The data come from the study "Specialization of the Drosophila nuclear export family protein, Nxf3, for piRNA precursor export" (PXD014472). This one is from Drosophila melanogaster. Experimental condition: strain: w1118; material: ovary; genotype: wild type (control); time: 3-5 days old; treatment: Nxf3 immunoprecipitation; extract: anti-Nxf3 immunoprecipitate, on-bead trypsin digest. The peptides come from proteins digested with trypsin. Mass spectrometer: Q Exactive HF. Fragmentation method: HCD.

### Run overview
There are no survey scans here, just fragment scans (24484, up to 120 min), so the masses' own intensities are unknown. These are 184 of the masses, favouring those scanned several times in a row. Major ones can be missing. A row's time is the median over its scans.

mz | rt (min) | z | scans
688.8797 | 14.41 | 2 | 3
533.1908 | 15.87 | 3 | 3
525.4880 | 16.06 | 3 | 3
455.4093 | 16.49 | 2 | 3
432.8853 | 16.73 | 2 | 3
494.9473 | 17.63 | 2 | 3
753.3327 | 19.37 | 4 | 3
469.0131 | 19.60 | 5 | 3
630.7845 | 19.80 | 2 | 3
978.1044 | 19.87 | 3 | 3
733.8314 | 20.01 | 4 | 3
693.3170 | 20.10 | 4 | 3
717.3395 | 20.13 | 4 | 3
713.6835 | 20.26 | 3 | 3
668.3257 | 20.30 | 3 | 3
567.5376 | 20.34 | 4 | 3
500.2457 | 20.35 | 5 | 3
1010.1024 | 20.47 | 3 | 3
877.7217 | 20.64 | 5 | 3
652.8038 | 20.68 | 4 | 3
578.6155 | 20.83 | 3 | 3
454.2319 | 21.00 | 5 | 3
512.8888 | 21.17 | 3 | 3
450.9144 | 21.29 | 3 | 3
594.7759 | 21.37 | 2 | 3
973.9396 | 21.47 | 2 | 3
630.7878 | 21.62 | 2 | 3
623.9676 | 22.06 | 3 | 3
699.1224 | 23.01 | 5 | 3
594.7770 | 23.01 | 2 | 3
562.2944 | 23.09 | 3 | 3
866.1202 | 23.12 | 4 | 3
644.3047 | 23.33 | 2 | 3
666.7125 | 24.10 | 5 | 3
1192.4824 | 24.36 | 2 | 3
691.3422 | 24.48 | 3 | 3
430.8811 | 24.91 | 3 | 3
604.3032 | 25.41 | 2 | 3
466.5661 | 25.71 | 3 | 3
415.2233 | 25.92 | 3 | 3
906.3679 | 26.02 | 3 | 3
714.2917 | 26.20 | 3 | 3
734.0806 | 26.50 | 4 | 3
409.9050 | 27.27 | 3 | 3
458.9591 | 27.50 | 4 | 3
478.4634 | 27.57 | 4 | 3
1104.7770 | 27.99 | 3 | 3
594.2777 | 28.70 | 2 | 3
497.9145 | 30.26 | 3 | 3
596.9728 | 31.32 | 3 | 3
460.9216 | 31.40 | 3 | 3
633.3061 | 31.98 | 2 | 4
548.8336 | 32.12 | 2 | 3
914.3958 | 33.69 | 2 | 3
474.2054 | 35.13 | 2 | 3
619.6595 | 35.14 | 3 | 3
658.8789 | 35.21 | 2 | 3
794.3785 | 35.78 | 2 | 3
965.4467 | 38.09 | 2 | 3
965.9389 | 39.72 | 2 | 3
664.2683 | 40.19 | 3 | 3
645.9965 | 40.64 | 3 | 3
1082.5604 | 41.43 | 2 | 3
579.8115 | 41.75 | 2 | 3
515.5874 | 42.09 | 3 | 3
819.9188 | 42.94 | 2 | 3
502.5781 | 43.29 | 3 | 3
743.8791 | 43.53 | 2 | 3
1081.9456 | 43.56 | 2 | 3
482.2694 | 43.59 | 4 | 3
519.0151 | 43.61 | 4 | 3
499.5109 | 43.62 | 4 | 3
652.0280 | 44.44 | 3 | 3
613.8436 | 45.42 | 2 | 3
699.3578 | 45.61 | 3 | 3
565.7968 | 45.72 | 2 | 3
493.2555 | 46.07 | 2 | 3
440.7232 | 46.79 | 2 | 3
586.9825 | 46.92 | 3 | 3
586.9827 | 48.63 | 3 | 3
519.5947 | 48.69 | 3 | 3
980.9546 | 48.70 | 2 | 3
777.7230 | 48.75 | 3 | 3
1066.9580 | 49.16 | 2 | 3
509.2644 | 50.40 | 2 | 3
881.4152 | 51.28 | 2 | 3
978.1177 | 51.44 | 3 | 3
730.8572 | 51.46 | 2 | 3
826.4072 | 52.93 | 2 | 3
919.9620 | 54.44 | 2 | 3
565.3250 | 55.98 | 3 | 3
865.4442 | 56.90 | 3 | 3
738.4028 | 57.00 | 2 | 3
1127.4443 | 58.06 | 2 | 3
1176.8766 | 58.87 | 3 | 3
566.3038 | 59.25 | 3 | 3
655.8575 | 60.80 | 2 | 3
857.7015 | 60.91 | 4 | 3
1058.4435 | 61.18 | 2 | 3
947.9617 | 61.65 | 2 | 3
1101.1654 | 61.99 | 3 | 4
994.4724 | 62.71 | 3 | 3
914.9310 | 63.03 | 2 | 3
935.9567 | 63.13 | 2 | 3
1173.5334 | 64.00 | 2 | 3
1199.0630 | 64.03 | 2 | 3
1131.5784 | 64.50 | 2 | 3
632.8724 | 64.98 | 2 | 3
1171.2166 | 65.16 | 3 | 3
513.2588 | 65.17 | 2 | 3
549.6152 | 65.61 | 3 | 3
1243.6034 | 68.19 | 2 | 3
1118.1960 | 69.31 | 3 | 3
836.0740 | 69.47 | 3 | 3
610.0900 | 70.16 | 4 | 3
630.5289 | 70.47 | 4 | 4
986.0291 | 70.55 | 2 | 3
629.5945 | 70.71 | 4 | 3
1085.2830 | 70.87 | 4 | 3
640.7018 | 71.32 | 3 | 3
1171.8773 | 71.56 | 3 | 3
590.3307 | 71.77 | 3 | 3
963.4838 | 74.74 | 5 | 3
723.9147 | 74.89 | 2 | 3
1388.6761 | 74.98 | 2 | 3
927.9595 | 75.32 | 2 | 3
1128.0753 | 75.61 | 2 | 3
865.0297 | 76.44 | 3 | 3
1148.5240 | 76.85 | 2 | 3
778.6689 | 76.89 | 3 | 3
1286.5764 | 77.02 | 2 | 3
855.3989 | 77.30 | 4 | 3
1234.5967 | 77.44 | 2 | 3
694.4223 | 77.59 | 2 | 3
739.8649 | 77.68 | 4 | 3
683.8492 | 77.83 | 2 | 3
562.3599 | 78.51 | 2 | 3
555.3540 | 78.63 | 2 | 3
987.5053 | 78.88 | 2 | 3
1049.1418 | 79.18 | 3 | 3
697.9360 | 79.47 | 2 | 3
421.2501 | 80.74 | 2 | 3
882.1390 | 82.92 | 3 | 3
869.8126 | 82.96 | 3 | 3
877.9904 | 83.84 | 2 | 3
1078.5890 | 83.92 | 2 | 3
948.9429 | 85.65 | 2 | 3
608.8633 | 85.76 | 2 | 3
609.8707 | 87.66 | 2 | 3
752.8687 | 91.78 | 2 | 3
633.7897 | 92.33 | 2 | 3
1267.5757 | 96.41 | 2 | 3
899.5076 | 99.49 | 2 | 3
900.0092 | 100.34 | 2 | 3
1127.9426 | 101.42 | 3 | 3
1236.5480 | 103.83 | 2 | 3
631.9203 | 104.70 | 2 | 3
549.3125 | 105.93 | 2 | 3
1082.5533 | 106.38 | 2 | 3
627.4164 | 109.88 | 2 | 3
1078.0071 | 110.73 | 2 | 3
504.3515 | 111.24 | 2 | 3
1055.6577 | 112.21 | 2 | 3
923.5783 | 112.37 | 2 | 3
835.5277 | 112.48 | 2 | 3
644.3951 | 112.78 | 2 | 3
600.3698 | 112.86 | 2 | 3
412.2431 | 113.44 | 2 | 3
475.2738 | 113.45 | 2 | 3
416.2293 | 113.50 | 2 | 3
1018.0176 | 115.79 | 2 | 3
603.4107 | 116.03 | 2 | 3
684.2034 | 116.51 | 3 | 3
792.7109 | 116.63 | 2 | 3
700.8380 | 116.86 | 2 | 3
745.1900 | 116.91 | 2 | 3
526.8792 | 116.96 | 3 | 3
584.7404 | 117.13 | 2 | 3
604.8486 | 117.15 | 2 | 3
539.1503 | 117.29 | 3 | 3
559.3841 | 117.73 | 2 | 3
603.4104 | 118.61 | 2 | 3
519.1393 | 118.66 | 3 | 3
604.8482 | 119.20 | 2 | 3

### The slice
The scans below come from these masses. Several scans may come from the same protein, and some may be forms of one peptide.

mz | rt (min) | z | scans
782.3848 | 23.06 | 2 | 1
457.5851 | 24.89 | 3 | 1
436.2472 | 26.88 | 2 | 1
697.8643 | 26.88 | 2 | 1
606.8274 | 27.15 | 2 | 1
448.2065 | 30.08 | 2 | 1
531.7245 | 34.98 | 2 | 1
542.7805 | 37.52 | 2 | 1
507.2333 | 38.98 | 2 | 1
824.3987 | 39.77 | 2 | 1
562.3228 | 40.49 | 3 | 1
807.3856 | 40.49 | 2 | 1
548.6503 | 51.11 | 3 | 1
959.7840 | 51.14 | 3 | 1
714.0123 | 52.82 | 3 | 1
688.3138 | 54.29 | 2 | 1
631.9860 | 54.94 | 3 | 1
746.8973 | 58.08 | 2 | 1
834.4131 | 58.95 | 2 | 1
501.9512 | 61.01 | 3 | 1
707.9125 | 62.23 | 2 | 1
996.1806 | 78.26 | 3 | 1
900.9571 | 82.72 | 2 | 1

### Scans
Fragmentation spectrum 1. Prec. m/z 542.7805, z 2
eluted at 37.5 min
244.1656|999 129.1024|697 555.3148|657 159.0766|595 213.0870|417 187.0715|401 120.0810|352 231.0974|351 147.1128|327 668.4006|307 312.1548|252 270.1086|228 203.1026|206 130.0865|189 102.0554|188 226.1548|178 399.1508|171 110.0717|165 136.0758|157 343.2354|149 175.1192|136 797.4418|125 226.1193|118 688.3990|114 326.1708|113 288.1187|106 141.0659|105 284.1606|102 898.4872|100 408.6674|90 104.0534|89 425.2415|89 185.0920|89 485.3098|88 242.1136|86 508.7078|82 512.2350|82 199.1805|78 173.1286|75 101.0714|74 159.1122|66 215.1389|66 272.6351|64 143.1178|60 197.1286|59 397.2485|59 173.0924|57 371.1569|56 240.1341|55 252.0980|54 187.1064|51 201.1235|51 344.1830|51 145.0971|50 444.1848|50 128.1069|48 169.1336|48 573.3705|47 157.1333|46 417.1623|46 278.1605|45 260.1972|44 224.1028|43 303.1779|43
Proposed peptide: DATELPDVPK - very strong
Source protein: Probable 26S proteasome non-ATPase regulatory subunit 3 (Rpn3, P25161)
Peak annotations: 147.1128 [y1] | 244.1656 [y2] | 343.2354 [y3] | 555.3148 [y5] | 278.1605 [y5++] | 668.4006 [y6] | 797.4418 [y7] | 898.4872 [y8] | 187.0715 [b2] | 288.1187 [b3] | 417.1623 [b4] | 129.1024 [y1-H2O] | 130.0865 [y1-NH3] | 226.1548 [y2-H2O] | 270.1086 [b3-H2O] | 399.1508 [b4-H2O] | 512.2350 [b5-H2O] | 159.0766 [a2] | 145.0971 [internal AT-CO] | 169.1336 [internal VP-CO] | 173.0924 [internal AT] | 185.0920 [internal PD-CO] | 197.1286 [internal VP] | 203.1026 [internal TE-CO] | 213.0870 [internal PD] | 231.0974 [internal TE] | 312.1548 [internal PDV] | 326.1708 [internal LPD] | 344.1830 [internal TEL] | 425.2415 [internal LPDV] | 102.0554 [immonium E]

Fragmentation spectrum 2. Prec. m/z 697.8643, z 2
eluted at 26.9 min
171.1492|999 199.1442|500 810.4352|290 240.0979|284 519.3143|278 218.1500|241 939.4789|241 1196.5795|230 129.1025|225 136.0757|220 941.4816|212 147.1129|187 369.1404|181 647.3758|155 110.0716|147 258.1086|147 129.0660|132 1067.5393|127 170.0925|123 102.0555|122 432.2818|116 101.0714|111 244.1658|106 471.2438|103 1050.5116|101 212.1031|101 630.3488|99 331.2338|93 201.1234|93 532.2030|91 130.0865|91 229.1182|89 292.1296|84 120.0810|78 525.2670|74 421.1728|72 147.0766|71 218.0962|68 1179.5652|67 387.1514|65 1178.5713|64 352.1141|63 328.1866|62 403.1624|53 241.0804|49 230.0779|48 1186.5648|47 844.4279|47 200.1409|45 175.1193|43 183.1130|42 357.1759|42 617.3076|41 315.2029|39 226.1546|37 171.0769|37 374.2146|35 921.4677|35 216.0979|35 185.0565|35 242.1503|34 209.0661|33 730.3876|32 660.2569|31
Proposed peptide: VVEQEYQSTIAK - very strong
Source protein: Histone acetyltransferase type B catalytic subunit (Q4QQC4)
Peak annotations: 147.1129 [y1] | 218.1500 [y2] | 331.2338 [y3] | 432.2818 [y4] | 519.3143 [y5] | 647.3758 [y6] | 810.4352 [y7] | 939.4789 [y8] | 1067.5393 [y9] | 1196.5795 [y10] | 199.1442 [b2] | 328.1866 [b3] | 129.1025 [y1-H2O] | 130.0865 [y1-NH3] | 200.1409 [y2-H2O] | 201.1234 [y2-NH3] | 630.3488 [y6-NH3] | 921.4677 [y8-H2O] | 1050.5116 [y9-NH3] | 525.2670 [y9-H2O++] | 1178.5713 [y10-H2O] | 171.1492 [a2] | 216.0979 [internal QS] | 229.1182 [internal VE] | 240.0979 [internal EQ-H2O] | 258.1086 [internal EQ] | 292.1296 [internal YQ] | 357.1759 [internal VEQ] | 369.1404 [internal EQE-H2O] | 387.1514 [internal EQE] | 403.1624 [internal QEY-H2O] | 421.1728 [internal QEY] | 101.0714 [immonium Q] | 102.0555 [immonium E] | 136.0757 [immonium Y] | 1179.5652 [y10-H2O 13C]

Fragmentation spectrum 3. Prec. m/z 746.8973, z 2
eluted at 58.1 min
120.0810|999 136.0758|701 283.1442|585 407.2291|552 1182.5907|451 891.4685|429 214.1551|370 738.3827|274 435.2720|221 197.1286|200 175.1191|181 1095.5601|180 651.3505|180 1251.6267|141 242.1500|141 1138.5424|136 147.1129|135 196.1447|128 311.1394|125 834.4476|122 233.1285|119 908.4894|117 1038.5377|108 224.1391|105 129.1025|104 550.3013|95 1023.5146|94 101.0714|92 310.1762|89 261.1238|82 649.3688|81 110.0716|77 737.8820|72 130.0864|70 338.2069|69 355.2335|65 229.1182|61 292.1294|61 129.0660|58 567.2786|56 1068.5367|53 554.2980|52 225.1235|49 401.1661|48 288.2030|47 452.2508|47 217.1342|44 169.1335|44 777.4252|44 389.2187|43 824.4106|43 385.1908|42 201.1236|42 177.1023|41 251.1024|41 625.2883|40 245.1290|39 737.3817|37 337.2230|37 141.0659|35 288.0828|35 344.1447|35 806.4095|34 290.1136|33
Proposed peptide: QLLDDGISPFPYK - strong
Source protein: Deubiquitinase otu (otu, P10383)
Peak annotations: 147.1129 [y1] | 310.1762 [y2] | 407.2291 [y3] | 554.2980 [y4] | 651.3505 [y5] | 738.3827 [y6] | 908.4894 [y8] | 1023.5146 [y9] | 1138.5424 [y10] | 1251.6267 [y11] | 242.1500 [b2] | 355.2335 [b3] | 129.1025 [y1-H2O] | 130.0864 [y1-NH3] | 389.2187 [y3-H2O] | 834.4476 [y7-NH3] | 891.4685 [y8-NH3] | 224.1391 [b2-H2O] | 225.1235 [b2-NH3] | 337.2230 [b3-H2O] | 338.2069 [b3-NH3] | 452.2508 [b4-H2O] | 567.2786 [b5-H2O] | 625.2883 [b6-NH3] | 737.3817 [b7-H2O] | 824.4106 [b8-H2O] | 1068.5367 [b10-H2O] | 101.0714 [a1] | 214.1551 [a2] | 737.8820 [parent-H2O++] | 201.1236 [internal IS] | 217.1342 [internal PF-CO] | 229.1182 [internal LD] | 233.1285 [internal PY-CO] | 245.1290 [internal PF] | 261.1238 [internal PY] | 288.0828 [internal DDG] | 344.1447 [internal LDD] | 401.1661 [internal LDDG] | 120.0810 [immonium F] | 136.0758 [immonium Y]
Likely co-fragmented peptide: FYSGFGGQVDFIR, charge 2, m/z 746.86; its peaks: 175.1191 [y1] | 288.2030 [y2] | 311.1394 [b2] | 435.2720 [y3] | 550.3013 [y4] | 649.3688 [y5] | 777.4252 [y6] | 1038.5377 [y9] | 1095.5601 [y10] | 1182.5907 [y11]

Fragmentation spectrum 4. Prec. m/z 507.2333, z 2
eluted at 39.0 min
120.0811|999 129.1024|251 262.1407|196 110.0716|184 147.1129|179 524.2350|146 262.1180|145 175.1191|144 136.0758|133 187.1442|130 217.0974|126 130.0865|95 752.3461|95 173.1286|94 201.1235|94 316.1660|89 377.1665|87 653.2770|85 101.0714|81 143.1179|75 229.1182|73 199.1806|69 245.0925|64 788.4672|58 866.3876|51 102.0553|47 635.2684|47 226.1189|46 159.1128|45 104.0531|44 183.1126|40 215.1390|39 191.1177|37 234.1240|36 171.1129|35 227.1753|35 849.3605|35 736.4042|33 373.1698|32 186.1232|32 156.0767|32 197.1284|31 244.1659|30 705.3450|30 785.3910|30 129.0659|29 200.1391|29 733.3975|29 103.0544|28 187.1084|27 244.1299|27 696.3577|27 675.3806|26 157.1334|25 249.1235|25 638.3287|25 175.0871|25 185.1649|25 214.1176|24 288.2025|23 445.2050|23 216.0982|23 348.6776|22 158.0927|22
Proposed peptide: FNVEFDDK - very strong
Source protein: Deubiquitinase otu (otu, P10383)
Peak annotations: 147.1129 [y1] | 262.1407 [y2] | 377.1665 [y3] | 524.2350 [y4] | 653.2770 [y5] | 752.3461 [y6] | 866.3876 [y7] | 262.1180 [b2] | 129.1024 [y1-H2O] | 130.0865 [y1-NH3] | 244.1299 [y2-H2O] | 635.2684 [y5-H2O] | 849.3605 [y7-NH3] | 245.0925 [b2-NH3] | 234.1240 [a2] | 186.1232 [internal NV-CO] | 201.1235 [internal VE-CO] | 214.1176 [internal NV] | 229.1182 [internal VE] | 102.0553 [immonium E] | 120.0811 [immonium F]

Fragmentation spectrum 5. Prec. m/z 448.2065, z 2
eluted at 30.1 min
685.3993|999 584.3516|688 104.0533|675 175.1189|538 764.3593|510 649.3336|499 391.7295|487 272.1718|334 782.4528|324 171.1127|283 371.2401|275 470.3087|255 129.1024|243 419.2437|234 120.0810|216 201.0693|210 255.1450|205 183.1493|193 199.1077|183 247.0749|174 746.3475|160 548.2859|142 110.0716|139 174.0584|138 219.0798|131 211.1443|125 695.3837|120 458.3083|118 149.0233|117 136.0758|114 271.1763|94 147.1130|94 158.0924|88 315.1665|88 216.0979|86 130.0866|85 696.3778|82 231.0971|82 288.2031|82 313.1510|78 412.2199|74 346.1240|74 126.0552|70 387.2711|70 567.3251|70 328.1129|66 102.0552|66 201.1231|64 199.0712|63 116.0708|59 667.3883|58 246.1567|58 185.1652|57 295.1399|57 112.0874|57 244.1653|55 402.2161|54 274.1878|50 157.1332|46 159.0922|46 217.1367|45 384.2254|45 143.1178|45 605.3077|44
Proposed peptide: MDTEMLR - very strong
Source protein: Histone acetyltransferase type B catalytic subunit (Q4QQC4)
Peak annotations: 175.1189 [y1] | 288.2031 [y2] | 419.2437 [y3] | 548.2859 [y4] | 649.3336 [y5] | 764.3593 [y6] | 247.0749 [b2] | 158.0924 [y1-NH3] | 271.1763 [y2-NH3] | 402.2161 [y3-NH3] | 746.3475 [y6-H2O] | 219.0798 [a2] | 328.1129 [internal DTE-H2O] | 346.1240 [internal DTE] | 102.0552 [immonium E] | 104.0533 [immonium M] | 112.0874 [immonium R-NH3]
Likely co-fragmented peptide: LPTNVVPR, charge 2, m/z 448.27; its peaks: 211.1443 [b2] | 272.1718 [y2] | 371.2401 [y3] | 470.3087 [y4] | 584.3516 [y5] | 685.3993 [y6] | 782.4528 [y7]

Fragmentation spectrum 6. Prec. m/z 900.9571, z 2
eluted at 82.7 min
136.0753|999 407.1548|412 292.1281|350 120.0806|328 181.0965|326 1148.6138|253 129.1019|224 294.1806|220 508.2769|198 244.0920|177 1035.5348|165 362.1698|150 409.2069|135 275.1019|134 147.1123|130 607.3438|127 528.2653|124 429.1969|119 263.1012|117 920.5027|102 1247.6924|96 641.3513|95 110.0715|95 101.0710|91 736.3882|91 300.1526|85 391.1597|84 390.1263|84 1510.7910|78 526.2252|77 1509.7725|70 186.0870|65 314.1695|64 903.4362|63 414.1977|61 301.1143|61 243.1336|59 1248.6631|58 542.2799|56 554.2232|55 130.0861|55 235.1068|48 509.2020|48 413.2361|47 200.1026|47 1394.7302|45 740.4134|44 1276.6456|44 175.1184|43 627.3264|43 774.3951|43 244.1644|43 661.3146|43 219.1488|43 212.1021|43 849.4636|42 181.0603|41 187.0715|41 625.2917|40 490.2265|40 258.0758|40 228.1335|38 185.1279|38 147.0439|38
Proposed peptide: YQDFVIDALEVVDFK - very strong
Source protein: Histone acetyltransferase type B catalytic subunit (Q4QQC4)
Peak annotations: 147.1123 [y1] | 294.1806 [y2] | 409.2069 [y3] | 508.2769 [y4] | 607.3438 [y5] | 736.3882 [y6] | 849.4636 [y7] | 920.5027 [y8] | 1035.5348 [y9] | 1148.6138 [y10] | 1247.6924 [y11] | 1509.7725 [y13] | 292.1281 [b2] | 407.1548 [b3] | 554.2232 [b4] | 129.1019 [y1-H2O] | 130.0861 [y1-NH3] | 275.1019 [b2-NH3] | 390.1263 [b3-NH3] | 526.2252 [a4] | 185.1279 [internal AL] | 187.0715 [internal DA] | 235.1068 [internal DF-CO] | 243.1336 [internal LE] | 244.0920 [internal QD] | 263.1012 [internal DF] | 300.1526 [internal IDA] | 314.1695 [internal ALE] | 362.1698 [internal DFV] | 391.1597 [internal QDF] | 413.2361 [internal IDAL] | 429.1969 [internal DALE] | 490.2265 [internal QDFV] | 101.0710 [immonium Q] | 120.0806 [immonium F] | 136.0753 [immonium Y]

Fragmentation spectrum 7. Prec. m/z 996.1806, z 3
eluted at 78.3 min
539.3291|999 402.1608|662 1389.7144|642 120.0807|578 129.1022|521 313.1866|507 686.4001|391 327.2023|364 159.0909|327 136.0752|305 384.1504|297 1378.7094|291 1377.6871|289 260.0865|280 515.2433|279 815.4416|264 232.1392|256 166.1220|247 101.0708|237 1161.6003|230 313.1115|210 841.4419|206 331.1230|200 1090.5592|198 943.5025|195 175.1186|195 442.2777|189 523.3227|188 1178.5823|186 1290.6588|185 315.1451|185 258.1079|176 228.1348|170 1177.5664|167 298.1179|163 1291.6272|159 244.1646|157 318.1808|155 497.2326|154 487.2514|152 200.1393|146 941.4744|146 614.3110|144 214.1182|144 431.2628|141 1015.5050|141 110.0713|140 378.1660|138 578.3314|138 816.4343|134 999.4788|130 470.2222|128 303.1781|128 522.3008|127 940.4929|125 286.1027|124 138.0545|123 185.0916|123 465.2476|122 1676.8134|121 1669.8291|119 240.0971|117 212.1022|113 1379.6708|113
Proposed peptide: no peptide assigned

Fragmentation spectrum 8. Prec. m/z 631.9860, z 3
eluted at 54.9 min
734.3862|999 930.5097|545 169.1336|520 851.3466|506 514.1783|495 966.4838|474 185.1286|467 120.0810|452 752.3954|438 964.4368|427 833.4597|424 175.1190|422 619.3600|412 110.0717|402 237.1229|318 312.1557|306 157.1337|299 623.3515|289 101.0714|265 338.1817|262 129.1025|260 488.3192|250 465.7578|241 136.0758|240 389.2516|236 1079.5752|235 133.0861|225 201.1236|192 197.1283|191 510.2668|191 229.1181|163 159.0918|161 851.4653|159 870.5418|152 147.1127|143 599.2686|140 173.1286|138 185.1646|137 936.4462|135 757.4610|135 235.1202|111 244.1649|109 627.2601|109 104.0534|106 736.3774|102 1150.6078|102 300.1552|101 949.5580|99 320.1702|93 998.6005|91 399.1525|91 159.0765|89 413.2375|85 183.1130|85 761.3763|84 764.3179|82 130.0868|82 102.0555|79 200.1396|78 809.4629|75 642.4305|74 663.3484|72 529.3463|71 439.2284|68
Proposed peptide: SLHPN(deam)GEDLPVDMVTLR - strong
Source protein: Deubiquitinase otu (otu, P10383)
Peak annotations: 175.1190 [y1] | 389.2516 [y3] | 488.3192 [y4] | 619.3600 [y5] | 734.3862 [y6] | 833.4597 [y7] | 930.5097 [y8] | 465.7578 [y8++] | 201.1236 [b2] | 338.1817 [b3] | 851.3466 [b8] | 964.4368 [b9] | 183.1130 [b2-H2O] | 320.1702 [b3-H2O] | 173.1286 [a2] | 936.4462 [a9] | 312.1557 [internal PVD] | 399.1525 [internal PN(deam)GE] | 514.1783 [internal PN(deam)GED] | 627.2601 [internal PN(deam)GEDL] | 102.0555 [immonium E] | 104.0534 [immonium M] | 110.0717 [immonium H]

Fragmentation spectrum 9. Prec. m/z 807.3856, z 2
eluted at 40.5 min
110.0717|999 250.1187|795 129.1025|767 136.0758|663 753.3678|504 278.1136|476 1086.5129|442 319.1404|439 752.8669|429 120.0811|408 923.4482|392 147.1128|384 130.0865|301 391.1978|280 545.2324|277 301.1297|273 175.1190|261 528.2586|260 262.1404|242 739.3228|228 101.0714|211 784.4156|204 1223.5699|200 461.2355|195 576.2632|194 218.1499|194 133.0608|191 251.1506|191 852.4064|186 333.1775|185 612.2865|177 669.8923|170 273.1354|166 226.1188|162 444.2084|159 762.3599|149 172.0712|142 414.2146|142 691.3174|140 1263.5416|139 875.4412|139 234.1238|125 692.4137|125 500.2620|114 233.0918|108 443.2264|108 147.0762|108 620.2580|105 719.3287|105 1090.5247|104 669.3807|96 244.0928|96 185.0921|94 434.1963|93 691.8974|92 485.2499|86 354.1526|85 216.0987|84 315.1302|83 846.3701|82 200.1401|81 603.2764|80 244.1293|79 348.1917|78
Proposed peptide: NYLHYALYDQADK - very strong
Source protein: Probable 26S proteasome non-ATPase regulatory subunit 3 (Rpn3, P25161)
Peak annotations: 147.1128 [y1] | 262.1404 [y2] | 333.1775 [y3] | 461.2355 [y4] | 576.2632 [y5] | 739.3228 [y6] | 852.4064 [y7] | 923.4482 [y8] | 1086.5129 [y9] | 1223.5699 [y10] | 612.2865 [y10++] | 278.1136 [b2] | 391.1978 [b3] | 528.2586 [b4] | 691.3174 [b5] | 762.3599 [b6] | 875.4412 [b7] | 129.1025 [y1-H2O] | 130.0865 [y1-NH3] | 244.1293 [y2-H2O] | 443.2264 [y4-H2O] | 444.2084 [y4-NH3] | 250.1187 [a2] | 500.2620 [a4] | 216.0987 [internal DQ-CO] | 244.0928 [internal DQ] | 251.1506 [internal LH] | 273.1354 [internal HY-CO] | 301.1297 [internal HY] | 315.1302 [internal DQA] | 348.1917 [internal YAL] | 414.2146 [internal YLH] | 485.2499 [internal LHYA] | 101.0714 [immonium Q] | 110.0717 [immonium H] | 136.0758 [immonium Y]

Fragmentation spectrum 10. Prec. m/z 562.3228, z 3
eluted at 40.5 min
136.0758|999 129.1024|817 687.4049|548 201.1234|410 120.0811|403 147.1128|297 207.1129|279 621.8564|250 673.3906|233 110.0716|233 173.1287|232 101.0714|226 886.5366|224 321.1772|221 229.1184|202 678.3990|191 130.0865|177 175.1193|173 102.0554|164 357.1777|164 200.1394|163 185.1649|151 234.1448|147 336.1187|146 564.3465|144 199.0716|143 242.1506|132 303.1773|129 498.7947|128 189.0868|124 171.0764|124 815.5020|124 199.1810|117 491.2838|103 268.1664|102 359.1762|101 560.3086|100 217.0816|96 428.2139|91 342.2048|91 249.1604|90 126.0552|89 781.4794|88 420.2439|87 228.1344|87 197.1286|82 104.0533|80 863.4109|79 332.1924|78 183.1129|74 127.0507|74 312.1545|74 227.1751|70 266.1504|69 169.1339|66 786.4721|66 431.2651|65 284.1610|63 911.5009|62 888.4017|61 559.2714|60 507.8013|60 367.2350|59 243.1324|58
Proposed peptide: ESIIDIQAKPVAVSSK - very strong
Source protein: Aspartate--tRNA ligase, cytoplasmic (AspRS, Q9XYM1)
Peak annotations: 147.1128 [y1] | 234.1448 [y2] | 321.1772 [y3] | 420.2439 [y4] | 491.2838 [y5] | 687.4049 [y7] | 815.5020 [y8] | 886.5366 [y9] | 507.8013 [y10++] | 564.3465 [y11++] | 621.8564 [y12++] | 678.3990 [y13++] | 217.0816 [b2] | 129.1024 [y1-H2O] | 130.0865 [y1-NH3] | 498.7947 [y10-H2O++] | 199.0716 [b2-H2O] | 312.1545 [b3-H2O] | 102.0554 [a1] | 189.0868 [a2] | 268.1664 [internal PVA] | 342.2048 [internal IID] | 357.1777 [internal DIQ] | 367.2350 [internal PVAV] | 428.2139 [internal DIQA] | 101.0714 [immonium Q]
Likely co-fragmented peptide: GDYILEVNAK, charge 2, m/z 561.30; its peaks: 332.1924 [y3] | 336.1187 [b3] | 431.2651 [y4] | 560.3086 [y5] | 673.3906 [y6] | 786.4721 [y7]

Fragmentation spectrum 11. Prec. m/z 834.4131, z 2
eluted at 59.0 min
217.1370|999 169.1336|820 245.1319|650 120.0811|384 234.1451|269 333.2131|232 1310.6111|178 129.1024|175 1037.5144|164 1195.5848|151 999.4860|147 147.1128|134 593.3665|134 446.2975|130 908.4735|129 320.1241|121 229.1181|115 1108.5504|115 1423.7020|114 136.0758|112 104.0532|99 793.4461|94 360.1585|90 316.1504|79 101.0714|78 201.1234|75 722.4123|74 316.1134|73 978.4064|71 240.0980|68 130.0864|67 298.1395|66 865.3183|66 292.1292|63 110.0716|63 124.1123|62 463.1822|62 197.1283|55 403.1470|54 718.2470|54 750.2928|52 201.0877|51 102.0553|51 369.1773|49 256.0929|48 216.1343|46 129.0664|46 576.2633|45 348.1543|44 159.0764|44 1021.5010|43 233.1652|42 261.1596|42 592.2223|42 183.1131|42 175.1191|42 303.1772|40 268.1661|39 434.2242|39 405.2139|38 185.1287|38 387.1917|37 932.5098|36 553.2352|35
Proposed peptide: LMLDSAEDAEFIVSK - very strong
Source protein: Probable 26S proteasome non-ATPase regulatory subunit 3 (Rpn3, P25161)
Peak annotations: 147.1128 [y1] | 234.1451 [y2] | 333.2131 [y3] | 446.2975 [y4] | 593.3665 [y5] | 722.4123 [y6] | 793.4461 [y7] | 908.4735 [y8] | 1037.5144 [y9] | 1108.5504 [y10] | 1195.5848 [y11] | 1310.6111 [y12] | 1423.7020 [y13] | 245.1319 [b2] | 129.1024 [y1-H2O] | 130.0864 [y1-NH3] | 216.1343 [y2-H2O] | 217.1370 [a2] | 159.0764 [internal SA] | 201.0877 [internal AE] | 201.1234 [internal LD-CO] | 229.1181 [internal LD] | 233.1652 [internal FI-CO] | 261.1596 [internal FI] | 298.1395 [internal LDS-H2O] | 316.1134 [internal AED] | 316.1504 [internal LDS] | 348.1543 [internal AEF] | 360.1585 [internal MLD] | 403.1470 [internal DSAE] | 463.1822 [internal DAEF] | 102.0553 [immonium E] | 104.0532 [immonium M] | 120.0811 [immonium F]

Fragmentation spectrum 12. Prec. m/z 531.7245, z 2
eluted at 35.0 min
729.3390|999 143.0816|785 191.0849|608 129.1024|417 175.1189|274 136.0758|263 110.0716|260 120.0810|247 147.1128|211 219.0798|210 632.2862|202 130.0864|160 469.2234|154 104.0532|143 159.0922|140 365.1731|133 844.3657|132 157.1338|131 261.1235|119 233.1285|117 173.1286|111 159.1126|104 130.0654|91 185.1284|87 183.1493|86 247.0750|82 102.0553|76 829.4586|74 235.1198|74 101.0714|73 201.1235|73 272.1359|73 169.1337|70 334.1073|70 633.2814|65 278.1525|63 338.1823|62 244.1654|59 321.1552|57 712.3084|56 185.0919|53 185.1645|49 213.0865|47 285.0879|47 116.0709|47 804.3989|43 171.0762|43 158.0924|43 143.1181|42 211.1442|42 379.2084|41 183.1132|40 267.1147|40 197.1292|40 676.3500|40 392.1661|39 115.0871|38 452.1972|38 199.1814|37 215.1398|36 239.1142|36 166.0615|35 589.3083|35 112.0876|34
Proposed peptide: SMDPYMYR - very strong
Source protein: Deubiquitinase otu (otu, P10383)
Peak annotations: 175.1189 [y1] | 338.1823 [y2] | 469.2234 [y3] | 632.2862 [y4] | 729.3390 [y5] | 365.1731 [y5++] | 844.3657 [y6] | 219.0798 [b2] | 334.1073 [b3] | 158.0924 [y1-NH3] | 321.1552 [y2-NH3] | 452.1972 [y3-NH3] | 712.3084 [y5-NH3] | 191.0849 [a2] | 185.0919 [internal DP-CO] | 213.0865 [internal DP] | 233.1285 [internal PY-CO] | 247.0750 [internal MD] | 261.1235 [internal PY] | 392.1661 [internal PYM] | 104.0532 [immonium M] | 112.0876 [immonium R-NH3] | 136.0758 [immonium Y]

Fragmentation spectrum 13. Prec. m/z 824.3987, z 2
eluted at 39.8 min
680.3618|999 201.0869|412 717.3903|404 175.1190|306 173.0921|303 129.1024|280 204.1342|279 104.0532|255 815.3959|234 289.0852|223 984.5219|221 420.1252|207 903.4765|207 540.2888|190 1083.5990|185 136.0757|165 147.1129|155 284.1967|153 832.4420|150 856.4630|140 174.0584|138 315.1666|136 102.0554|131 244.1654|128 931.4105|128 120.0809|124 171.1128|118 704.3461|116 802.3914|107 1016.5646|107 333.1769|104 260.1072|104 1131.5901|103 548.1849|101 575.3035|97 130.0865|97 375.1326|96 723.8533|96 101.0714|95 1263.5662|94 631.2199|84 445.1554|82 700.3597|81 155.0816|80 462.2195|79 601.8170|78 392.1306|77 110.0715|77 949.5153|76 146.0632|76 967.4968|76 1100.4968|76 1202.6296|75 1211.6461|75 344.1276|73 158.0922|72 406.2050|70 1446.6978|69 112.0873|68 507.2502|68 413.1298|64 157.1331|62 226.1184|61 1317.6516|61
Proposed peptide: (ac)-MDMQVQRPITSGSR - very strong
Source protein: Deubiquitinase otu (otu, P10383)
Peak annotations: 175.1190 [y1] | 406.2050 [y4] | 507.2502 [y5] | 717.3903 [y7] | 680.3618 [y12++] | 174.0584 [b1] | 289.0852 [b2] | 420.1252 [b3] | 548.1849 [b4] | 931.4105 [b7] | 158.0922 [y1-NH3] | 700.3597 [y7-NH3] | 856.4630 [y8-NH3] | 984.5219 [y9-NH3] | 1083.5990 [y10-NH3] | 1211.6461 [y11-NH3] | 146.0632 [a1] | 392.1306 [a3] | 815.3959 [parent-H2O++] | 260.1072 [internal MQ] | 375.1326 [internal DMQ] | 101.0714 [immonium Q] | 104.0532 [immonium M] | 112.0873 [immonium R-NH3]
Likely co-fragmented peptide: AEEDADLAKELEEGK, charge 2, m/z 823.89; its peaks: 147.1129 [y1] | 201.0869 [b2] | 204.1342 [y2] | 333.1769 [y3] | 445.1554 [b4] | 462.2195 [y4] | 575.3035 [y5] | 631.2199 [b6] | 704.3461 [y6] | 832.4420 [y7] | 903.4765 [y8] | 1016.5646 [y9] | 1131.5901 [y10] | 1202.6296 [y11] | 1317.6516 [y12] | 1446.6978 [y13]

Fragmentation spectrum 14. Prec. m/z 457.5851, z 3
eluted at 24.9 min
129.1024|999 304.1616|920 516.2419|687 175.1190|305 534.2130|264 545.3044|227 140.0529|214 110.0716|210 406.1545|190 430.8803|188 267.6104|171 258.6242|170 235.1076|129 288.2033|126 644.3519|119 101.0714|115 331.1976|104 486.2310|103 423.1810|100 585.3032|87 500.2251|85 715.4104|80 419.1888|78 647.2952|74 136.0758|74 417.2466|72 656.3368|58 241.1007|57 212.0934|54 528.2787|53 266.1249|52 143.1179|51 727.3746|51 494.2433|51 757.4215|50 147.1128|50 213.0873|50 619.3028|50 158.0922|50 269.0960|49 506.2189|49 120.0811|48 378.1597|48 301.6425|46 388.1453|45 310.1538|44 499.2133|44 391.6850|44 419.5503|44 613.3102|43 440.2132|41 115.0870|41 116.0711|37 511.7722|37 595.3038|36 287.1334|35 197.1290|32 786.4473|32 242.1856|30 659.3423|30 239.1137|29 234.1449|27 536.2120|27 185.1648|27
Proposed peptide: KNQDVAAVQEIR - very strong
Source protein: Probable 26S proteasome non-ATPase regulatory subunit 3 (Rpn3, P25161)
Peak annotations: 175.1190 [y1] | 288.2033 [y2] | 417.2466 [y3] | 545.3044 [y4] | 715.4104 [y6] | 786.4473 [y7] | 486.2310 [b4] | 585.3032 [b5] | 656.3368 [b6] | 727.3746 [b7] | 158.0922 [y1-NH3] | 528.2787 [y4-NH3] | 613.3102 [y11-NH3++] | 235.1076 [b4-NH3++] | 101.0714 [immonium Q]

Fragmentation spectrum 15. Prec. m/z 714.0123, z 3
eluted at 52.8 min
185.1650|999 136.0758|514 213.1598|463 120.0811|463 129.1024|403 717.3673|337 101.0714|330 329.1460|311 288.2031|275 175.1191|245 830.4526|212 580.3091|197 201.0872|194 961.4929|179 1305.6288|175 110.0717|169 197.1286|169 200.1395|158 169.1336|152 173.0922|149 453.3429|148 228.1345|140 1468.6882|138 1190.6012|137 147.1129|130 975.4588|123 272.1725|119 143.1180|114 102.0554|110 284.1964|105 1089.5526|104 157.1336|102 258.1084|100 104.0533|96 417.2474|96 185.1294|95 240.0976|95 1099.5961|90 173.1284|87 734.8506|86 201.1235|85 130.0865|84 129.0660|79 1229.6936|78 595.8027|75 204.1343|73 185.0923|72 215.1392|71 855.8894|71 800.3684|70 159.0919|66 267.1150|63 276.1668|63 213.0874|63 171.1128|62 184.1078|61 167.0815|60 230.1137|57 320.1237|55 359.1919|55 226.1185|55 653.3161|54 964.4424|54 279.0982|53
Proposed peptide: VIAEQMYDTQMLHYEIR - very strong
Source protein: Deubiquitinase otu (otu, P10383)
Peak annotations: 175.1191 [y1] | 288.2031 [y2] | 417.2474 [y3] | 580.3091 [y4] | 717.3673 [y5] | 359.1919 [y5++] | 830.4526 [y6] | 961.4929 [y7] | 1089.5526 [y8] | 1190.6012 [y9] | 595.8027 [y9++] | 1305.6288 [y10] | 653.3161 [y10++] | 1468.6882 [y11] | 734.8506 [y11++] | 800.3684 [y12++] | 964.4424 [y15++] | 213.1598 [b2] | 284.1964 [b3] | 855.8894 [y13-NH3++] | 185.1650 [a2] | 157.1336 [internal IA-CO] | 173.0922 [internal AE-CO] | 185.1294 [internal IA] | 201.0872 [internal AE] | 230.1137 [internal TQ] | 240.0976 [internal EQ-H2O] | 258.1084 [internal EQ] | 279.0982 [internal YD] | 329.1460 [internal AEQ] | 101.0714 [immonium Q] | 102.0554 [immonium E] | 104.0533 [immonium M] | 110.0717 [immonium H] | 136.0758 [immonium Y]

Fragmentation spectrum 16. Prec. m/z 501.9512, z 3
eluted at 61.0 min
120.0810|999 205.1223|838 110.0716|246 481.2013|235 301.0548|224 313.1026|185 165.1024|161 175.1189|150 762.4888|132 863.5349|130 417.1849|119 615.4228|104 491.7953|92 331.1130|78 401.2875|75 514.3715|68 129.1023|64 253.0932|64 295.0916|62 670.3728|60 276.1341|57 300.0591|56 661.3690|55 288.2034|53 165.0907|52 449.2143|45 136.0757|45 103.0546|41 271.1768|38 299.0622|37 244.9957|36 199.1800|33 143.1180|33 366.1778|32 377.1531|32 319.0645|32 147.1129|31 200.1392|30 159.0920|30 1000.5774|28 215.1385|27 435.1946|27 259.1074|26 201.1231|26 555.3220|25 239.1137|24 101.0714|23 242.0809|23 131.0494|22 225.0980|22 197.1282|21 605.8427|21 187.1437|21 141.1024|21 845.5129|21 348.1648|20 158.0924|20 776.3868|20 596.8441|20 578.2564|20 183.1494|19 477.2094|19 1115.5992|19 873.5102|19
Proposed peptide: FQLDHTFTLIIR - very strong
Source protein: Probable 26S proteasome non-ATPase regulatory subunit 3 (Rpn3, P25161)
Peak annotations: 175.1189 [y1] | 288.2034 [y2] | 401.2875 [y3] | 514.3715 [y4] | 615.4228 [y5] | 762.4888 [y6] | 863.5349 [y7] | 276.1341 [b2] | 158.0924 [y1-NH3] | 271.1768 [y2-NH3] | 491.7953 [y8-H2O++] | 670.3728 [y11-NH3++] | 259.1074 [b2-NH3] | 187.1437 [internal TL-CO] | 197.1282 [internal TL-H2O] | 215.1385 [internal TL] | 225.0980 [internal DH-CO] | 239.1137 [internal HT] | 253.0932 [internal DH] | 366.1778 [internal LDH] | 101.0714 [immonium Q] | 110.0716 [immonium H] | 120.0810 [immonium F]

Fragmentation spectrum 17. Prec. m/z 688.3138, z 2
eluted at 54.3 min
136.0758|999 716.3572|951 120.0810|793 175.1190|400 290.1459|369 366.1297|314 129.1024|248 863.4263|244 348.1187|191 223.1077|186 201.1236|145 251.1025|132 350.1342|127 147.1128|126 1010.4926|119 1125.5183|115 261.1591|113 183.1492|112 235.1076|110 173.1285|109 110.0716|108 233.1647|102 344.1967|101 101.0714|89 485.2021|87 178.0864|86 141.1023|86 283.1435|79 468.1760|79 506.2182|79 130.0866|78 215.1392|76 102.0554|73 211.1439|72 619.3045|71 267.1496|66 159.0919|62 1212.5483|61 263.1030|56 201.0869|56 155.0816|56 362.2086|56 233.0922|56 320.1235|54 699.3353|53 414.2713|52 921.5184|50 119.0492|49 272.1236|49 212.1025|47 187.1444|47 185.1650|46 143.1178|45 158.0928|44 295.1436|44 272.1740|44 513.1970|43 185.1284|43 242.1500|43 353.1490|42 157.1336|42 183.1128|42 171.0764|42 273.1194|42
Proposed peptide: YSDFFPITDDR - very strong
Source protein: LD45607p (CG31879, Q7KTG0)
Peak annotations: 175.1190 [y1] | 290.1459 [y2] | 506.2182 [y4] | 619.3045 [y5] | 716.3572 [y6] | 863.4263 [y7] | 1010.4926 [y8] | 1125.5183 [y9] | 1212.5483 [y10] | 251.1025 [b2] | 366.1297 [b3] | 513.1970 [b4] | 158.0928 [y1-NH3] | 273.1194 [y2-NH3] | 699.3353 [y6-NH3] | 233.0922 [b2-H2O] | 348.1187 [b3-H2O] | 223.1077 [a2] | 485.2021 [a4] | 183.1492 [internal PI-CO] | 187.1444 [internal IT-CO] | 211.1439 [internal PI] | 215.1392 [internal IT] | 235.1076 [internal DF-CO] | 263.1030 [internal DF] | 267.1496 [internal FF-CO] | 295.1436 [internal FF] | 350.1342 [internal SDF] | 120.0810 [immonium F] | 136.0758 [immonium Y]

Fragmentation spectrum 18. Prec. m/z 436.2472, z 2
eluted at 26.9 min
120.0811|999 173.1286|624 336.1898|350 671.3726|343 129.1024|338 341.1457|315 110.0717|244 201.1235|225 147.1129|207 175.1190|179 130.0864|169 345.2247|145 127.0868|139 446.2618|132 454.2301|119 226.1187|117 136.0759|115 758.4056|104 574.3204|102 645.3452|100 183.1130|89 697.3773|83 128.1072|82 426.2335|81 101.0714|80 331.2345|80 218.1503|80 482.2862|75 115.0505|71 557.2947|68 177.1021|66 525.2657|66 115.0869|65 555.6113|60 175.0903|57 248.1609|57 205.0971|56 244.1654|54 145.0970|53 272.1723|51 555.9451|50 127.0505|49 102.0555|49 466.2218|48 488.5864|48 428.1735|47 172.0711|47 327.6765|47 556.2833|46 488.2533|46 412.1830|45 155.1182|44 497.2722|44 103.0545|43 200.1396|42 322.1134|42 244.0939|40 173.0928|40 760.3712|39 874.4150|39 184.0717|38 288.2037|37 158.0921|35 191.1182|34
Proposed peptide: ISPQDIAK - very strong
Source protein: Probable 26S proteasome non-ATPase regulatory subunit 3 (Rpn3, P25161)
Peak annotations: 147.1129 [y1] | 218.1503 [y2] | 331.2345 [y3] | 446.2618 [y4] | 574.3204 [y5] | 671.3726 [y6] | 336.1898 [y6++] | 758.4056 [y7] | 201.1235 [b2] | 426.2335 [b4] | 129.1024 [y1-H2O] | 130.0864 [y1-NH3] | 200.1396 [y2-H2O] | 557.2947 [y5-NH3] | 327.6765 [y6-NH3++] | 183.1130 [b2-H2O] | 173.1286 [a2] | 341.1457 [internal PQD] | 454.2301 [internal PQDI] | 525.2657 [internal PQDIA] | 101.0714 [immonium Q]

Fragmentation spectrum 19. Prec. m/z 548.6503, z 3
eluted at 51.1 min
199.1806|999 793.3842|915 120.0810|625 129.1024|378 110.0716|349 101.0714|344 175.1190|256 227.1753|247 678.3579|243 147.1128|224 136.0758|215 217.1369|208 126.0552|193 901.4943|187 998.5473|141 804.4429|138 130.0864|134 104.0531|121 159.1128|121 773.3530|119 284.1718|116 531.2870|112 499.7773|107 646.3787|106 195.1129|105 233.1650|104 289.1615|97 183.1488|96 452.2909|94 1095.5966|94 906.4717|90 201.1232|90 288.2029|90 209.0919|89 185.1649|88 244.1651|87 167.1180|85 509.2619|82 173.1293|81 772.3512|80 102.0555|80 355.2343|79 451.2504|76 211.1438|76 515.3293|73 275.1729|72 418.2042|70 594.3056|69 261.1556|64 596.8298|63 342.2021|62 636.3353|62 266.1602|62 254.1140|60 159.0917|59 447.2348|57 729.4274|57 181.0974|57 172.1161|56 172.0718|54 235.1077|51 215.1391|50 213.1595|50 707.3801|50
Proposed peptide: LLQPPPPPPIFYHK - very strong
Source protein: Deubiquitinase otu (otu, P10383)
Peak annotations: 147.1128 [y1] | 284.1718 [y2] | 447.2348 [y3] | 594.3056 [y4] | 804.4429 [y6] | 901.4943 [y7] | 451.2504 [y7++] | 998.5473 [y8] | 499.7773 [y8++] | 1095.5966 [y9] | 596.8298 [y10++] | 227.1753 [b2] | 355.2343 [b3] | 452.2909 [b4] | 129.1024 [y1-H2O] | 130.0864 [y1-NH3] | 266.1602 [y2-H2O] | 199.1806 [a2] | 167.1180 [internal PP-CO] | 183.1488 [internal PI-CO] | 195.1129 [internal PP] | 211.1438 [internal PI] | 101.0714 [immonium Q] | 110.0716 [immonium H] | 120.0810 [immonium F] | 136.0758 [immonium Y]

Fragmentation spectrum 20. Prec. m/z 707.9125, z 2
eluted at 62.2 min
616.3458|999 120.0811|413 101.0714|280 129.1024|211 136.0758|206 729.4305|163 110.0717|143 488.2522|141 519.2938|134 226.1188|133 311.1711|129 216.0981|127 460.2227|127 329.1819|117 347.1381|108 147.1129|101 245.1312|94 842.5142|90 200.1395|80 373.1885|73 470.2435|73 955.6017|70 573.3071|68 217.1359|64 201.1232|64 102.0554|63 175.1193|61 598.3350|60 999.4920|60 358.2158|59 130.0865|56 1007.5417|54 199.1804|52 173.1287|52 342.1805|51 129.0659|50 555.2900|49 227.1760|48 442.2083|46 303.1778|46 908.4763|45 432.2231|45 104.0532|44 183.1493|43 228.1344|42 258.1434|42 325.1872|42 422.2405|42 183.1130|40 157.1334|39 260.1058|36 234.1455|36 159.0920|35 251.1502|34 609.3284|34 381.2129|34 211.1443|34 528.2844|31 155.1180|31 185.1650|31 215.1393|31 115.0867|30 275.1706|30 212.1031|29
Proposed peptide: ISQMLILPPFQK - very strong
Source protein: Histone acetyltransferase type B catalytic subunit (Q4QQC4)
Peak annotations: 147.1129 [y1] | 275.1706 [y2] | 422.2405 [y3] | 519.2938 [y4] | 616.3458 [y5] | 729.4305 [y6] | 842.5142 [y7] | 955.6017 [y8] | 201.1232 [b2] | 329.1819 [b3] | 460.2227 [b4] | 573.3071 [b5] | 129.1024 [y1-H2O] | 130.0865 [y1-NH3] | 258.1434 [y2-NH3] | 183.1130 [b2-H2O] | 311.1711 [b3-H2O] | 442.2083 [b4-H2O] | 173.1287 [a2] | 183.1493 [internal LP-CO] | 199.1804 [internal LI-CO] | 211.1443 [internal LP] | 216.0981 [internal SQ] | 217.1359 [internal ML-CO] | 227.1760 [internal LI] | 245.1312 [internal ML] | 260.1058 [internal QM] | 342.1805 [internal PPF] | 347.1381 [internal SQM] | 358.2158 [internal MLI] | 373.1885 [internal QML] | 470.2435 [internal PPFQ] | 101.0714 [immonium Q] | 104.0532 [immonium M] | 120.0811 [immonium F]

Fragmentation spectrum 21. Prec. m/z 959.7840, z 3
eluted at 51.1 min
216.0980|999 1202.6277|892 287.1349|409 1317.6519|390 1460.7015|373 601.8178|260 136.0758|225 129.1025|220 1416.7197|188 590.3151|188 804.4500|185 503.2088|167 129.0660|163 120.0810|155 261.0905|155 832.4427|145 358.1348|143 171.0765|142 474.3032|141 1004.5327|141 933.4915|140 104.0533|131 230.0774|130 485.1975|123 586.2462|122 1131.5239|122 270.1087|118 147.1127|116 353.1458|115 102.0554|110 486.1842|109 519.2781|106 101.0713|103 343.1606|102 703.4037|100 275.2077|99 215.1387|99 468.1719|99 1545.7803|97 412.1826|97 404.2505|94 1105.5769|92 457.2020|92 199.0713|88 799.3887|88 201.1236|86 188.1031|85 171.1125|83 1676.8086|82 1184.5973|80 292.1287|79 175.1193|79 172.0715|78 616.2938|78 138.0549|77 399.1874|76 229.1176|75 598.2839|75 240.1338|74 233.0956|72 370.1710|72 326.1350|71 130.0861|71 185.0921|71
Proposed peptide: TNATDIGANDVEMEVDPTAETLADEKK - very strong
Source protein: Probable 26S proteasome non-ATPase regulatory subunit 3 (Rpn3, P25161)
Peak annotations: 147.1127 [y1] | 275.2077 [y2] | 404.2505 [y3] | 519.2781 [y4] | 590.3151 [y5] | 703.4037 [y6] | 804.4500 [y7] | 933.4915 [y8] | 1004.5327 [y9] | 1105.5769 [y10] | 1202.6277 [y11] | 601.8178 [y11++] | 1317.6519 [y12] | 1416.7197 [y13] | 1545.7803 [y14] | 1676.8086 [y15] | 1131.5239 [y21++] | 216.0980 [b2] | 287.1349 [b3] | 503.2088 [b5] | 616.2938 [b6] | 129.1025 [y1-H2O] | 130.0861 [y1-NH3] | 199.0713 [b2-NH3] | 270.1087 [b3-NH3] | 370.1710 [b4-H2O] | 485.1975 [b5-H2O] | 486.1842 [b5-NH3] | 598.2839 [b6-H2O] | 188.1031 [a2] | 101.0713 [internal GA-CO] | 129.0660 [internal GA] | 171.1125 [internal IG] | 201.1236 [internal DI-CO] | 215.1387 [internal TL] | 229.1176 [internal DI] | 230.0774 [internal ND] | 233.0956 [internal EM-CO] | 261.0905 [internal EM] | 358.1348 [internal GAND] | 399.1874 [internal PTAE] | 102.0554 [immonium E] | 104.0533 [immonium M]

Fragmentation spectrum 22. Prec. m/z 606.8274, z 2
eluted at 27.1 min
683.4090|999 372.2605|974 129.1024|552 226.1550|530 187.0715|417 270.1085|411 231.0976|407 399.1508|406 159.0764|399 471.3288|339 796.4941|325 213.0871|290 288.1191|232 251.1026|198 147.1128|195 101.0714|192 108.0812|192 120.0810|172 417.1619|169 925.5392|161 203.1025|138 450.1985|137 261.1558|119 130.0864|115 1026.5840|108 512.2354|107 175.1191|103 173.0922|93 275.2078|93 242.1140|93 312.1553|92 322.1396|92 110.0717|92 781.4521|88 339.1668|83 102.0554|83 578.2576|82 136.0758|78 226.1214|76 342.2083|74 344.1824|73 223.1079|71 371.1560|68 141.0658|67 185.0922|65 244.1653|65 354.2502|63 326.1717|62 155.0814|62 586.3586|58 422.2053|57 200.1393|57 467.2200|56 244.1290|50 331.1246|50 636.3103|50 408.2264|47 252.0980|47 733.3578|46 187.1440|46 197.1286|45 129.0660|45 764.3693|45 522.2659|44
Compared with scan 1, this peptide measures about 128.09 Da heavier. Recurring here: scan 1's b2, b3, b4 and y1. Shifted by that mass, divided by the ion's charge: that scan's y2 to 372.2605 (y3 here), y3 to 471.3288 (y4 here), y5 to 683.4090 (y6 here), y5++ to 342.2083 (y6++ here), y6 to 796.4941 (y7 here).
Proposed peptide: DATELPDVPKK - very strong
Source protein: Probable 26S proteasome non-ATPase regulatory subunit 3 (Rpn3, P25161)
Peak annotations: 147.1128 [y1] | 275.2078 [y2] | 372.2605 [y3] | 471.3288 [y4] | 586.3586 [y5] | 683.4090 [y6] | 342.2083 [y6++] | 796.4941 [y7] | 925.5392 [y8] | 1026.5840 [y9] | 187.0715 [b2] | 288.1191 [b3] | 417.1619 [b4] | 129.1024 [y1-H2O] | 130.0864 [y1-NH3] | 354.2502 [y3-H2O] | 270.1085 [b3-H2O] | 399.1508 [b4-H2O] | 512.2354 [b5-H2O] | 159.0764 [a2] | 155.0814 [internal AT-H2O] | 173.0922 [internal AT] | 185.0922 [internal PD-CO] | 197.1286 [internal VP] | 203.1025 [internal TE-CO] | 213.0871 [internal PD] | 226.1550 [internal PK] | 231.0976 [internal TE] | 312.1553 [internal PDV] | 326.1717 [internal LPD] | 344.1824 [internal TEL] | 102.0554 [immonium E]

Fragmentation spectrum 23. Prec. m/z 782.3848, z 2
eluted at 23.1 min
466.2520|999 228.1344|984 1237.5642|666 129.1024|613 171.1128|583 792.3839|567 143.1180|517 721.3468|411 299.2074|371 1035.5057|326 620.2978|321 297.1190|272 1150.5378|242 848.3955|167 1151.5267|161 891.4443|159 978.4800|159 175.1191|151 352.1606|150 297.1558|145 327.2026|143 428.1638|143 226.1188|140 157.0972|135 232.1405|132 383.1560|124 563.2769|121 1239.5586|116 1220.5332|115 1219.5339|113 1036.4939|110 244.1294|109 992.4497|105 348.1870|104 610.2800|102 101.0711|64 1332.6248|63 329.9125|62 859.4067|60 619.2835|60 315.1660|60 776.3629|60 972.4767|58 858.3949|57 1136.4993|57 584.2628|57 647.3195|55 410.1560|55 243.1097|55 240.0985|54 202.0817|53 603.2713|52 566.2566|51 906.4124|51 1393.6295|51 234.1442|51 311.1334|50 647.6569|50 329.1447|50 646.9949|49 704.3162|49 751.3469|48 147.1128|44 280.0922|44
Proposed peptide: AVGVSN(deam)GSVATGGSANSK - very strong
Source protein: Ribonucleoprotein RB97D (Rb97D, Q02926)
Peak annotations: 147.1128 [y1] | 234.1442 [y2] | 348.1870 [y3] | 563.2769 [y6] | 620.2978 [y7] | 721.3468 [y8] | 792.3839 [y9] | 891.4443 [y10] | 978.4800 [y11] | 1035.5057 [y12] | 1150.5378 [y13] | 1237.5642 [y14] | 619.2835 [y14++] | 171.1128 [b2] | 228.1344 [b3] | 327.2026 [b4] | 129.1024 [y1-H2O] | 603.2713 [y7-NH3] | 704.3162 [y8-NH3] | 1220.5332 [y14-NH3] | 610.2800 [y14-H2O++] | 143.1180 [a2] | 299.2074 [a4] | 157.0972 [internal VG] | 202.0817 [internal NS] | 226.1188 [internal GVS-H2O] | 244.1294 [internal GVS] | 315.1660 [internal GSVA]

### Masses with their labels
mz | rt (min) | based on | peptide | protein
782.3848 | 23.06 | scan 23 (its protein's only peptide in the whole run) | AVGVSN(deam)GSVATGGSANSK | Rb97D (rests on one peptide)
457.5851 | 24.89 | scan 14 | KNQDVAAVQEIR | Rpn3
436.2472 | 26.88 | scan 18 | ISPQDIAK | Rpn3
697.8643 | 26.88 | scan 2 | VVEQEYQSTIAK | Histone acetyltransferase type B catalytic subunit (Q4QQC4)
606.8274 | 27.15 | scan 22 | DATELPDVPKK | Rpn3
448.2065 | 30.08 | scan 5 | MDTEMLR | Histone acetyltransferase type B catalytic subunit (Q4QQC4)
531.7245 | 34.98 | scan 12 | SMDPYMYR | otu
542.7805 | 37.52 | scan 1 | DATELPDVPK | Rpn3
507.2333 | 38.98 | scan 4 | FNVEFDDK | otu
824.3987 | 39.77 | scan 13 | (ac)-MDMQVQRPITSGSR | otu
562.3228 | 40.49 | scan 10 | ESIIDIQAKPVAVSSK | AspRS
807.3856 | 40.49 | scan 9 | NYLHYALYDQADK | Rpn3
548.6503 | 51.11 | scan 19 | LLQPPPPPPIFYHK | otu
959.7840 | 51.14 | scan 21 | TNATDIGANDVEMEVDPTAETLADEKK | Rpn3
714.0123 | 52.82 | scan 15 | VIAEQMYDTQMLHYEIR | otu
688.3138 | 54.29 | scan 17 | YSDFFPITDDR | LD45607p (Q7KTG0)
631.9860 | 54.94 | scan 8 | SLHPN(deam)GEDLPVDMVTLR | otu
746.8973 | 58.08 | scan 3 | QLLDDGISPFPYK | otu
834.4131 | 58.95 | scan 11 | LMLDSAEDAEFIVSK | Rpn3
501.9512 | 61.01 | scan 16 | FQLDHTFTLIIR | Rpn3
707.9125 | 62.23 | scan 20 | ISQMLILPPFQK | Histone acetyltransferase type B catalytic subunit (Q4QQC4)
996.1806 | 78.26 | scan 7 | unknown | -
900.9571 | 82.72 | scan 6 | YQDFVIDALEVVDFK | Histone acetyltransferase type B catalytic subunit (Q4QQC4)

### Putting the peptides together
- Scans 1, 9, 11, 14, 16, 18, 21 and 22: 8 peptides of Probable 26S proteasome non-ATPase regulatory subunit 3 (Rpn3, P25161). These scans cover residues 2-39, 103-113, 218-230, 347-358, 378-385 and 387-401 of its 494 residues.
- Scans 2, 5, 6 and 20: 4 peptides of Histone acetyltransferase type B catalytic subunit (Q4QQC4). These scans cover residues 7-21, 225-236, 365-371 and 390-401 of its 405 residues.
- Scans 3, 4, 8, 12, 13, 15 and 19: 7 peptides of Deubiquitinase otu (otu, P10383). These scans cover residues 1-14, 44-60, 195-202, 288-300, 304-311, 613-629 and 769-782 of its 853 residues.